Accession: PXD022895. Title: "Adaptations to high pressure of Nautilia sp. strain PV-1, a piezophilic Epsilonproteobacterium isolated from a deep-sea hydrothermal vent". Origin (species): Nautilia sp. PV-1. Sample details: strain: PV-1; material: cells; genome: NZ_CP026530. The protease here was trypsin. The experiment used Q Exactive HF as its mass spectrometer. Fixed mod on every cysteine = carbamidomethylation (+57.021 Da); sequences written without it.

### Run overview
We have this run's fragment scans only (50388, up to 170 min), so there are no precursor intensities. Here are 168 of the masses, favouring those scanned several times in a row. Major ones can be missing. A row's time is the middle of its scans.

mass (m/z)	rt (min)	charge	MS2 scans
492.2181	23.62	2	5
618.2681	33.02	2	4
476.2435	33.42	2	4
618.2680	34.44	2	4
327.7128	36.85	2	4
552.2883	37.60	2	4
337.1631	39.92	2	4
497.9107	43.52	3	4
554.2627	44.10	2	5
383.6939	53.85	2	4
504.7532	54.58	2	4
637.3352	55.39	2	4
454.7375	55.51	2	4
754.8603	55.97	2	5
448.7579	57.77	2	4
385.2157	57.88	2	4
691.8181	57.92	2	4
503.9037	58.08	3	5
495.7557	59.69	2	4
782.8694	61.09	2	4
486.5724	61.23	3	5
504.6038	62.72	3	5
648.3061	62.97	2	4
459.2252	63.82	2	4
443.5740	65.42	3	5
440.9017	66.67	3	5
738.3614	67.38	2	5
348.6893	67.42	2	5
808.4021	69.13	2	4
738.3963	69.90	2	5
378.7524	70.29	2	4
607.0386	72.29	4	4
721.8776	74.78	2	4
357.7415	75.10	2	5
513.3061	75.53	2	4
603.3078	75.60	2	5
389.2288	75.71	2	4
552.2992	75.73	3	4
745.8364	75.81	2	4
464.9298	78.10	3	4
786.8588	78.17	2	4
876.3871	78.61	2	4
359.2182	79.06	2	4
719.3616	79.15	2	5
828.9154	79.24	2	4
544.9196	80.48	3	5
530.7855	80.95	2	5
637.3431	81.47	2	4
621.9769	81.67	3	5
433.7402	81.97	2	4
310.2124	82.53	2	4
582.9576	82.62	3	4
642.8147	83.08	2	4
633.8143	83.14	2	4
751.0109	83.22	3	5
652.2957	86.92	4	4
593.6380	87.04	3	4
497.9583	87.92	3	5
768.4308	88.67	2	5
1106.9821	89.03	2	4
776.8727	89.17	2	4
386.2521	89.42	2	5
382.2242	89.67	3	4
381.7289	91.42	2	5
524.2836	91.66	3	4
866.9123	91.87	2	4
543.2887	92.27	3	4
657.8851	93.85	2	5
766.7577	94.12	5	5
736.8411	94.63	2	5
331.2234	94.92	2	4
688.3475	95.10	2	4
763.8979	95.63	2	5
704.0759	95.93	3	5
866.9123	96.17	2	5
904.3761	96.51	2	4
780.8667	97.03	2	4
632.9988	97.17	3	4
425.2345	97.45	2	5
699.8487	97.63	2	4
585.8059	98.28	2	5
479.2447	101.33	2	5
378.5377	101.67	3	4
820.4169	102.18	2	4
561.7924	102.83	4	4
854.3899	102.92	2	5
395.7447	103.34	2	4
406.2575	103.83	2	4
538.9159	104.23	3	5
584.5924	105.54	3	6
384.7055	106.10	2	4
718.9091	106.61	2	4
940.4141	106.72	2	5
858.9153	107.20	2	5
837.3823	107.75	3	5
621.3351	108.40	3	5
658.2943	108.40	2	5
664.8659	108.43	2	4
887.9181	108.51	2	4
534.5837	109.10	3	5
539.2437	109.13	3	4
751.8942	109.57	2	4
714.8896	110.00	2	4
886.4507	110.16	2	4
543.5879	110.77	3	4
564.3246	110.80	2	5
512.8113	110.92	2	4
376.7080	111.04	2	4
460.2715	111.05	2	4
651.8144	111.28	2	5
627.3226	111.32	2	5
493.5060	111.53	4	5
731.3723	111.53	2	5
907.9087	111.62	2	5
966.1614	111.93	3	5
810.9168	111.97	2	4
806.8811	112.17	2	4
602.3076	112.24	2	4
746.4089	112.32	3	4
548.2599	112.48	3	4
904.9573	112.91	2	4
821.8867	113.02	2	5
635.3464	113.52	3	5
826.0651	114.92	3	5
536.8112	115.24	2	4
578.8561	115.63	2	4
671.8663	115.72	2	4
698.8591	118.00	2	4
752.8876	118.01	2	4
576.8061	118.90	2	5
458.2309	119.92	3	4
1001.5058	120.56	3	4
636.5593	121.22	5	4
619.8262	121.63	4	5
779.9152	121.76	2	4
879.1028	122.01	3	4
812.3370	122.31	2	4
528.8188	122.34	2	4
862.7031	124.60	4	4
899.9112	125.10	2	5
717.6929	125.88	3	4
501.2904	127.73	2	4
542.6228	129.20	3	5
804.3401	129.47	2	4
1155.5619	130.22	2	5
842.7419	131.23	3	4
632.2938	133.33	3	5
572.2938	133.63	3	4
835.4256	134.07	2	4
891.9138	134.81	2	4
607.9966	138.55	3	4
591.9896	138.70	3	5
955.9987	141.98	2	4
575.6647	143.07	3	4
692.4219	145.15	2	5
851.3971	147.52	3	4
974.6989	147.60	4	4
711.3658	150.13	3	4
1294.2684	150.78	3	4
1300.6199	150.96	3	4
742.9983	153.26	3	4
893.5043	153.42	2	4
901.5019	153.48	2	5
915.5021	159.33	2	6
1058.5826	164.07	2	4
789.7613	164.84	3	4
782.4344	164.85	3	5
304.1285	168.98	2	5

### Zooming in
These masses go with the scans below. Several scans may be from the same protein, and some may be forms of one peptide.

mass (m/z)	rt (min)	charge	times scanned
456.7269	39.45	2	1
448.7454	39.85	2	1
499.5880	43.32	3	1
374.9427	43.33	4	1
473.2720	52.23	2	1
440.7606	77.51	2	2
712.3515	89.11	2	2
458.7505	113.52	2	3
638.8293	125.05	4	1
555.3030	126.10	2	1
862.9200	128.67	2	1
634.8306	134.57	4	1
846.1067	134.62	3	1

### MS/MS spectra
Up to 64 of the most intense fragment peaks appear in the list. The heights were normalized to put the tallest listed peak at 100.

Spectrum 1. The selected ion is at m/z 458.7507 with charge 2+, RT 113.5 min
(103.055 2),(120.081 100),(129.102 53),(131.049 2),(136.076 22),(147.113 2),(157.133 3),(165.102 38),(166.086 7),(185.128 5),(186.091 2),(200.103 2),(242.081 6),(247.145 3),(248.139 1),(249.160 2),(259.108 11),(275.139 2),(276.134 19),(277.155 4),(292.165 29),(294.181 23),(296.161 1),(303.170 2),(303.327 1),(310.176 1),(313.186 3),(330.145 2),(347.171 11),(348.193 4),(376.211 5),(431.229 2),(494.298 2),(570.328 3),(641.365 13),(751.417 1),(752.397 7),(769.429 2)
Matched peaks: nothing assigned
Candidate: no confident match

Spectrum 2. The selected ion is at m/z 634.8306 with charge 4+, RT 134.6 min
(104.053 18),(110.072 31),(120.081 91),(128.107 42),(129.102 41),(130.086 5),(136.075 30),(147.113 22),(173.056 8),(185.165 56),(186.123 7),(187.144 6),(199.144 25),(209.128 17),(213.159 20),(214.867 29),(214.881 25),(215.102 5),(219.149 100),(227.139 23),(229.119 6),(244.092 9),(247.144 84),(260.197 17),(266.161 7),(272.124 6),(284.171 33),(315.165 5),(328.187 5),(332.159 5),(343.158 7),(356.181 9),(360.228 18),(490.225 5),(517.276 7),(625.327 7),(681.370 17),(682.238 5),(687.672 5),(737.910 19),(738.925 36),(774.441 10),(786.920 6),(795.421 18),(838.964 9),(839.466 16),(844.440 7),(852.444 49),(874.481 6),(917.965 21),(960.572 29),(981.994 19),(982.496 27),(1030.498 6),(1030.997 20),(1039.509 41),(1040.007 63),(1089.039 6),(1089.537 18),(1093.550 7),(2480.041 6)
Matched peaks:
a2: 219.149
immonium F: 120.081
b2: 247.144
y18++ iso1: 1040.007
int VI-CO: 185.165
y14++: 852.444
y18++: 1039.509
y1-H2O: 129.102
y2: 284.171
immonium H: 110.072
immonium Y: 136.075
y17++ iso1: 982.496
y1: 147.113
y15++: 917.965
y18-NH3++: 1030.997
int VI: 213.159
y17++: 981.994
y12++: 737.910
b3: 360.228
immonium M: 104.053
y13++: 795.421
y11++: 681.370
int DGA: 244.092
int DG: 173.056
y2-H2O: 266.161
int NDL: 343.158
y18-H2O++: 1030.498
y19++: 1089.039
int VDG: 272.124
int DL: 229.119
int VD: 215.102
y1-NH3: 130.086
int IVD: 328.187
Candidate: FVIVDGAMNDLIRPSLYNAYHK (prob. 0.99)

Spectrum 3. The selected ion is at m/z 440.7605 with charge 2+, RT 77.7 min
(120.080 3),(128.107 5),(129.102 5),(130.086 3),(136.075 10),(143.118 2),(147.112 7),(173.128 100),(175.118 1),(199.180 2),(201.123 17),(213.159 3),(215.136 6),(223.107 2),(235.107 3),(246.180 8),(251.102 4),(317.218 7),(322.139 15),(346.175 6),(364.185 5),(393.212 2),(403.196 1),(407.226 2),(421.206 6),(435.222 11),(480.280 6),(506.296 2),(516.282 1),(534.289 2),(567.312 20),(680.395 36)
Matched peaks:
a2: 173.128
y6: 680.395
y5: 567.312
b2: 201.123
int SYA: 322.139
int ISYA: 435.222
immonium Y: 136.075
y2: 246.180
y1: 147.112
y3: 317.218
int ISY-H2O: 346.175
y4: 480.280
int SYAV: 421.206
int ISY: 364.185
y1-H2O: 129.102
int SY: 251.102
int YA: 235.107
y1-NH3: 130.086
int SY-CO: 223.107
Candidate: SIISYAVK (prob. 0.98)

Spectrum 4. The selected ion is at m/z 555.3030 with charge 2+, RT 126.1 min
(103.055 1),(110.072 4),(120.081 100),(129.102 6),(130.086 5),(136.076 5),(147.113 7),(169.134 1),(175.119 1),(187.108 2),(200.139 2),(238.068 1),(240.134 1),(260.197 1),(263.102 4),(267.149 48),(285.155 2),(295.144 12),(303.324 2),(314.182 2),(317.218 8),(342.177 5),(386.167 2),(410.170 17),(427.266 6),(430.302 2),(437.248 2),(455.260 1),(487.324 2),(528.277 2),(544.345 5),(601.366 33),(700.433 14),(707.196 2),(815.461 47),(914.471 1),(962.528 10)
Matched peaks:
immonium F: 120.081
a2: 267.149
y9: 815.461
y7: 601.366
b3: 410.170
y8: 700.433
b2: 295.144
y10: 962.528
y3: 317.218
y1: 147.113
y1-H2O: 129.102
y1-NH3: 130.086
y6: 544.345
int FD: 263.102
y4: 430.302
y5: 487.324
int GGGL: 285.155
y2: 260.197
Candidate: FFDVGGGLGIK (prob. 0.99)

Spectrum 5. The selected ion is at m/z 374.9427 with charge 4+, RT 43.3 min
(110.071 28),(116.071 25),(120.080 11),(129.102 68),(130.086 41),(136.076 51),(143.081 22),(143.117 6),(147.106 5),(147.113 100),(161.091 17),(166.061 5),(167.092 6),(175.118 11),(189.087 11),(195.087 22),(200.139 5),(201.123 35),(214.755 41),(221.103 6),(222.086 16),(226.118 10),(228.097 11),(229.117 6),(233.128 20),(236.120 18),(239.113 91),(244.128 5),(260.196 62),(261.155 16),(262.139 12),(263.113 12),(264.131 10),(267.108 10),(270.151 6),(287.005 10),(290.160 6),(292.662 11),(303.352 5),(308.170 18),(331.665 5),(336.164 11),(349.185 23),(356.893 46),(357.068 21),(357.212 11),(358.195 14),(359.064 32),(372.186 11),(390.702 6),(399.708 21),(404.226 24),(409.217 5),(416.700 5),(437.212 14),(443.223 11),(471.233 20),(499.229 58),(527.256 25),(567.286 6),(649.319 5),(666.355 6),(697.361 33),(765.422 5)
Matched peaks:
y1: 147.113
b2: 239.113
y1-H2O: 129.102
b4: 499.229
immonium Y: 136.076
y1-NH3: 130.086
int IS: 201.123
y6: 697.361
immonium H: 110.071
y4: 527.256
y6++: 349.185
y7++: 399.708
y6+++: 233.128
a4: 471.233
a3: 308.170
int ST-CO: 161.091
y2: 261.155
int GLHE: 437.212
y8++: 443.223
b3: 336.164
y3-H2O: 372.186
int ST: 189.087
y4++: 264.131
int HE: 267.108
b2-H2O: 221.103
y7-H2O++: 390.702
y2-NH3: 244.128
int TGLH: 409.217
Candidate: THPYISTGLHENK (prob. 0.99)

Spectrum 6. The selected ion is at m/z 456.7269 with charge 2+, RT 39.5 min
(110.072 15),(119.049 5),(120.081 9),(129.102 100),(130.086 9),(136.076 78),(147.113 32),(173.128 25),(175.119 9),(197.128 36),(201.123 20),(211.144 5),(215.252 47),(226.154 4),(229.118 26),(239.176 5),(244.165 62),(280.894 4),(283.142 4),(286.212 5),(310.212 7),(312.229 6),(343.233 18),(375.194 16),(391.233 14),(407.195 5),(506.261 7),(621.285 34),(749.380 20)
Matched peaks:
y1-H2O: 129.102
immonium Y: 136.076
y2: 244.165
y5: 621.285
y1: 147.113
y6: 749.380
y6++: 375.194
y3: 391.233
immonium F: 120.081
y1-NH3: 130.086
y4: 506.261
b3: 407.195
y2-H2O: 226.154
Candidate: YKDDFPK (prob. 0.99)

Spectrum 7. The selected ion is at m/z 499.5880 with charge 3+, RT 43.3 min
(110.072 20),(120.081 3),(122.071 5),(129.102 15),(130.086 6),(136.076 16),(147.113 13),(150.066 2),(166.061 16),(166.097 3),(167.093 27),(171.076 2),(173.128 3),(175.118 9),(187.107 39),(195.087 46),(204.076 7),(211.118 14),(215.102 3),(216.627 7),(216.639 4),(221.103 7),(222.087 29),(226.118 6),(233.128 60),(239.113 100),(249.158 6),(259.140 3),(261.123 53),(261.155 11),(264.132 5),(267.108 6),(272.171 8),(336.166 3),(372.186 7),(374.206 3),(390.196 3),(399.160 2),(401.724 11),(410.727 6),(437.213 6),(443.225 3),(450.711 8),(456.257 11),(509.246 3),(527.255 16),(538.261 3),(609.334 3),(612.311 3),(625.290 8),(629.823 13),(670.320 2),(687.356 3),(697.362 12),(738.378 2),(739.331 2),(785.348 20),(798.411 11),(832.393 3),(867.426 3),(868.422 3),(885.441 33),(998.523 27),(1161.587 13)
Same neutral mass as scan 5, in a different charge state and at about the same time. The peaks in common include scan 5's b2, b3, y1, y2, y4, y4++, y6 and y8++.
Matched peaks:
b2: 239.113
int PY-CO: 233.128
int PY: 261.123
y8: 885.441
y9: 998.523
immonium H: 110.072
immonium Y: 136.076
y4: 527.255
y1-H2O: 129.102
a2: 211.118
y11++: 629.823
y10: 1161.587
y1: 147.113
y6: 697.362
y2: 261.155
y7: 798.411
b2-H2O: 221.103
y3-H2O: 372.186
int HE: 267.108
y1-NH3: 130.086
int GLHE: 437.213
y4++: 264.132
int PYI: 374.206
y8++: 443.225
b3: 336.166
y8-NH3: 868.422
y8-H2O: 867.426
y4-H2O: 509.246
y3: 390.196
b5: 612.311
Candidate: THPYISTGLHENK (prob. 0.99)

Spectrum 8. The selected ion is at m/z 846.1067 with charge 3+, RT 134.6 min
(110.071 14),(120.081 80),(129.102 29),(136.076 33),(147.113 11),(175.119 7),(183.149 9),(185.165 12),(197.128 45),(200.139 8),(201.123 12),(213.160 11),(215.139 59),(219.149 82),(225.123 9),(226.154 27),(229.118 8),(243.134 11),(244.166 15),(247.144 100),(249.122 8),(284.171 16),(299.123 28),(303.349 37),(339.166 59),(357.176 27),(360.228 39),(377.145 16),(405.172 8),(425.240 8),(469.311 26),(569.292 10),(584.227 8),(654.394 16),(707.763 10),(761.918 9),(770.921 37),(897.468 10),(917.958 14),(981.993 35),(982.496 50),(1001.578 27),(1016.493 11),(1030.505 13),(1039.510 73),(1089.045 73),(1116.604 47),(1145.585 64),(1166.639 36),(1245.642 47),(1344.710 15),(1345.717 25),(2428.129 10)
Same neutral mass as scan 2, at another charge and at about the same time. The peaks in common include that scan's b2, b3, y1, y2, y15++, y17++, y18++ and y19++.
Matched peaks:
b2: 247.144
a2: 219.149
immonium F: 120.081
y18++: 1039.510
y19++: 1089.045
y20++: 1145.585
y17++ iso1: 982.496
b3: 360.228
y17++: 981.993
immonium Y: 136.076
y1-H2O: 129.102
y11-NH3 iso1: 1345.717
y2: 284.171
y11-NH3: 1344.710
immonium H: 110.071
y15++: 917.958
y18-H2O++: 1030.505
int VI-CO: 185.165
int SL: 201.123
int VI: 213.160
y1: 147.113
int DL: 229.118
Candidate: FVIVDGAMNDLIRPSLYNAYHK (prob. 0.90)

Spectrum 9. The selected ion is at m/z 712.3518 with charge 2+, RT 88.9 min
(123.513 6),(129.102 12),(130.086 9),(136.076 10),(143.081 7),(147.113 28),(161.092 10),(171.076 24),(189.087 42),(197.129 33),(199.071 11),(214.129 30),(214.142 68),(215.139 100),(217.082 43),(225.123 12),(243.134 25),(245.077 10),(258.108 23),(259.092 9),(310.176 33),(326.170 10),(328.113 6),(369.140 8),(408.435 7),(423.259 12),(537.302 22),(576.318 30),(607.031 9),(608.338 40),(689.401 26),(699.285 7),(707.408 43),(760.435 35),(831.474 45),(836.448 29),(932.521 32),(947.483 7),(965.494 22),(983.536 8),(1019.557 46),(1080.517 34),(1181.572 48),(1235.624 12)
Matched peaks:
a2: 215.139
y10: 1181.572
y6: 707.408
int TD: 217.082
int TD-CO: 189.087
y5: 608.338
y9: 1080.517
y2: 310.176
y7: 836.448
y1: 147.113
b2: 243.134
y4: 537.302
y8: 965.494
y1-H2O: 129.102
b2-H2O: 225.123
y3: 423.259
int TD-H2O: 199.071
immonium Y: 136.076
int DE: 245.077
b3-H2O: 326.170
y1-NH3: 130.086
int EE: 259.092
b6-H2O: 699.285
y8-H2O: 947.483
Candidate: ELTDEEVANIYK (prob. 0.99)

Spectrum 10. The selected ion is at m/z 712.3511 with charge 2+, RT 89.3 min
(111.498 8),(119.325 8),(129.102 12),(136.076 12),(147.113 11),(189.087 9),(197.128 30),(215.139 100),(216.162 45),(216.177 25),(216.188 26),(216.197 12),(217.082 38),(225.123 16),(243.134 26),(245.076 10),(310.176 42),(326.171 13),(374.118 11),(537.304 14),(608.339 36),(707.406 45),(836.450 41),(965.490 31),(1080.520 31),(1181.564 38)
Same precursor as scan 9 and at about the same time. Recurring here: scan 9's y2, y4, y5, y6, y7, y8, y9 and y10.
Matched peaks:
a2: 215.139
y6: 707.406
y2: 310.176
y7: 836.450
int TD: 217.082
y10: 1181.564
y5: 608.339
y9: 1080.520
y8: 965.490
b2: 243.134
b2-H2O: 225.123
y4: 537.304
b3-H2O: 326.171
y1-H2O: 129.102
immonium Y: 136.076
int DEE: 374.118
y1: 147.113
int DE: 245.076
int TD-CO: 189.087
Candidate: ELTDEEVANIYK (prob. 0.99)

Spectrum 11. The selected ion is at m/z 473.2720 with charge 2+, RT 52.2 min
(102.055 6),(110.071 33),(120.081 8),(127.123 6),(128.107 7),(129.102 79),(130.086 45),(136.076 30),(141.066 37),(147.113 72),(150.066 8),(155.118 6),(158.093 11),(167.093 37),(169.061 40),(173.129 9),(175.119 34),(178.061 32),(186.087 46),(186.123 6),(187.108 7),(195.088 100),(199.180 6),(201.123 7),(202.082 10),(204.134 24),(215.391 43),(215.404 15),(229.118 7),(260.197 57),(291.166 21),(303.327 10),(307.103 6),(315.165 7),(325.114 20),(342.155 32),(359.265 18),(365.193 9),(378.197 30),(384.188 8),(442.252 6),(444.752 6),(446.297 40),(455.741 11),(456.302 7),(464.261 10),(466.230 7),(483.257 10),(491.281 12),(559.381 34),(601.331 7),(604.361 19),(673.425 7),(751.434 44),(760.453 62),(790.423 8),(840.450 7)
Matched peaks:
y1-H2O: 129.102
y1: 147.113
y7: 760.453
y2: 260.197
b2: 186.087
y1-NH3: 130.086
y4: 446.297
b2-NH3: 169.061
y5: 559.381
y3: 359.265
a2: 158.093
y6: 673.425
int SNL: 315.165
Candidate: ANSNLSVIK (prob. 0.99)

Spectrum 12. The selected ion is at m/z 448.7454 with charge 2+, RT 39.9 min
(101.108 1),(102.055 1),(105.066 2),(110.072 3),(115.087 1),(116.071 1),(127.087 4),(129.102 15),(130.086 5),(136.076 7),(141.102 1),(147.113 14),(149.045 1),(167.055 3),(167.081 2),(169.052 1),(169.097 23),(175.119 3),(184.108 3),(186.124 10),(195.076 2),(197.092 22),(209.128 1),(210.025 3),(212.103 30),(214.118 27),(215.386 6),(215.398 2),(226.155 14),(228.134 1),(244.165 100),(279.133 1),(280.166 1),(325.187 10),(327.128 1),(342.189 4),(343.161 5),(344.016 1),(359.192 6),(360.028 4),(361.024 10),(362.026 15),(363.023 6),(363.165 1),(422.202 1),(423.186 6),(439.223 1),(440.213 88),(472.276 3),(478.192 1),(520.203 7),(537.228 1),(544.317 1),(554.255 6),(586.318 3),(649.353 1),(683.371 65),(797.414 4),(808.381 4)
Matched peaks:
y2: 244.165
int PNID: 440.213
y6: 683.371
int NP: 212.103
b2: 214.118
b2-NH3: 197.092
y1-H2O: 129.102
y1: 147.113
y2-H2O: 226.155
int PNI: 325.187
a2: 186.124
y3: 359.192
int NID: 343.161
y1-NH3: 130.086
y6++: 342.189
y7: 797.414
y5: 586.318
y4: 472.276
int NP-CO: 184.108
int NI: 228.134
immonium K: 101.108
Candidate: VNPNIDPK (prob. 0.99)

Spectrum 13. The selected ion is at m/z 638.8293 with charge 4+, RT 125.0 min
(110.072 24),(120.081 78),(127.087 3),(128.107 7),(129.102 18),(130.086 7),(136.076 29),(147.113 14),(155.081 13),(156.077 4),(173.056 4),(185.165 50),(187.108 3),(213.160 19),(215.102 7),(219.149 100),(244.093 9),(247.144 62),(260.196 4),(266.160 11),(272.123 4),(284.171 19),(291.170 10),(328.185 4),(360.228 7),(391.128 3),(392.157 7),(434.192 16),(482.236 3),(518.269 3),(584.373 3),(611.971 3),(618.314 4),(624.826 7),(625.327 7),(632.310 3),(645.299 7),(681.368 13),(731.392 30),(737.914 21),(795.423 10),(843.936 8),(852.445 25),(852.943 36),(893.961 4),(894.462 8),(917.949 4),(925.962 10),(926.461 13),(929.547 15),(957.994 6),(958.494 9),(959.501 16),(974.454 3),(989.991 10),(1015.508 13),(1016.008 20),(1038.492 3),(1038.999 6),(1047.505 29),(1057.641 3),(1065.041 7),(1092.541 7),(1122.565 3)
Compared with scan 8, this peptide measures about 15.99 Da heavier. The peaks in common include that scan's b2, b3, y1 and y2. Moved by the same mass, divided by the ion's charge: that scan's y15++ to 925.962, y17++ to 989.991, y18++ to 1047.505.
Matched peaks:
a2: 219.149
immonium F: 120.081
b2: 247.144
int VI-CO: 185.165
y14++ iso1: 852.943
y18++: 1047.505
immonium Y: 136.076
y14++: 852.445
immonium H: 110.072
y12++: 737.914
y18-CH4SO++ iso1: 1016.008
int VI: 213.160
y2: 284.171
y1-H2O: 129.102
y1: 147.113
y15++ iso1: 926.461
y18-CH4SO++: 1015.508
y11++: 681.368
y2-H2O: 266.160
y13++: 795.423
y17++: 989.991
y15++: 925.962
int DGA: 244.093
y17-CH4SO++ iso1: 958.494
y15-CH4SO++ iso1: 894.462
y14-NH3++: 843.936
y9: 1092.541
int VD: 215.102
y10++ iso1: 625.327
y1-NH3: 130.086
y10++: 624.826
b3: 360.228
y18-NH3++: 1038.999
y17-CH4SO++: 957.994
y15-CH4SO++: 893.961
int DG: 173.056
int IVD: 328.185
int VDG: 272.123
y4: 518.269
y18-H2O++: 1038.492
y5: 632.310
int VD-CO: 187.108
int DGAM(ox): 391.128
Candidate: FVIVDGAM(ox)NDLIRPSLYNAYHK (prob. 0.99)

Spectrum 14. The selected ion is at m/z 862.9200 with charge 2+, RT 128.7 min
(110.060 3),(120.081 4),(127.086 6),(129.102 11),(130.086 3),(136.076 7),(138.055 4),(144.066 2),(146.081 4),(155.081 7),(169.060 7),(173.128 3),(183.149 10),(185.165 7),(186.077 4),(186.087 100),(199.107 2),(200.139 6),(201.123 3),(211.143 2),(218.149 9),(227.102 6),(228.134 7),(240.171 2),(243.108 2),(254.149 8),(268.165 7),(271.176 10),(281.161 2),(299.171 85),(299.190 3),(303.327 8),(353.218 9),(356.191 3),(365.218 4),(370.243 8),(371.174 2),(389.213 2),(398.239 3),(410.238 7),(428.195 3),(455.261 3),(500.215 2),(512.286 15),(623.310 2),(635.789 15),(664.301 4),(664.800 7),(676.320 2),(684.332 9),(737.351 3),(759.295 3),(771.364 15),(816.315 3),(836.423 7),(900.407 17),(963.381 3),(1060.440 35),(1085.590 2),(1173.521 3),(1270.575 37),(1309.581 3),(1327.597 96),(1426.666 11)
Matched peaks:
b2: 186.087
y12: 1327.597
b3: 299.171
y11: 1270.575
y9: 1060.440
y8: 900.407
y11++: 635.789
y7: 771.364
y4: 512.286
y13: 1426.666
y1-H2O: 129.102
a3: 271.176
int PI-CO: 183.149
y6: 684.332
y2: 218.149
int VGP: 254.149
a4: 370.243
int GP: 155.081
int GPI: 268.165
int NL: 228.134
b2-NH3: 169.060
int GP-CO: 127.086
y2-H2O: 200.139
y12++: 664.301
y3: 365.218
immonium F: 120.081
y12-H2O: 1309.581
int GPIC: 428.195
y2-NH3: 201.123
y1-NH3: 130.086
b4: 398.239
y10: 1173.521
b5: 455.261
int PI: 211.143
int PIC: 371.174
b3-H2O: 281.161
int PICE: 500.215
Candidate: ANLVGPICESGDFFAK (prob. 0.99)

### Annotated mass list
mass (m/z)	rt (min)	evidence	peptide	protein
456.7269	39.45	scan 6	YKDDFPK	Transferase hexapeptide repeat protein (B9LA76)
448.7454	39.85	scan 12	VNPNIDPK	lysA
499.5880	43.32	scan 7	THPYISTGLHENK	lysA
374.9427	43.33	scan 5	THPYISTGLHENK	lysA
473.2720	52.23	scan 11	ANSNLSVIK	lysA
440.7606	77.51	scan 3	SIISYAVK	lysA
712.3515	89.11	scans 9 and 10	ELTDEEVANIYK	Transferase hexapeptide repeat protein (B9LA76)
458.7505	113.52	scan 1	no label	-
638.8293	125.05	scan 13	FVIVDGAM(ox)NDLIRPSLYNAYHK	lysA
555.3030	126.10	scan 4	FFDVGGGLGIK	lysA
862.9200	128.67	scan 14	ANLVGPICESGDFFAK	lysA
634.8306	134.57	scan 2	FVIVDGAMNDLIRPSLYNAYHK	lysA
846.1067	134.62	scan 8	FVIVDGAMNDLIRPSLYNAYHK	lysA

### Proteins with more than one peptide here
- Scans 2, 3, 4, 5, 7, 8, 11, 12, 13 and 14: 7 peptides of Diaminopimelate decarboxylase (lysA, B9LA44, Nautilia profundicola). These scans cover residues 38-54, 135-155, 218-228, 285-306 and 320-335 of its 400 residues.
- Scans 6, 9 and 10: 2 peptides of Transferase hexapeptide repeat protein (NAMH_1138, B9LA76, Nautilia profundicola). These scans cover residues 5-11 and 151-162 of its 179 residues.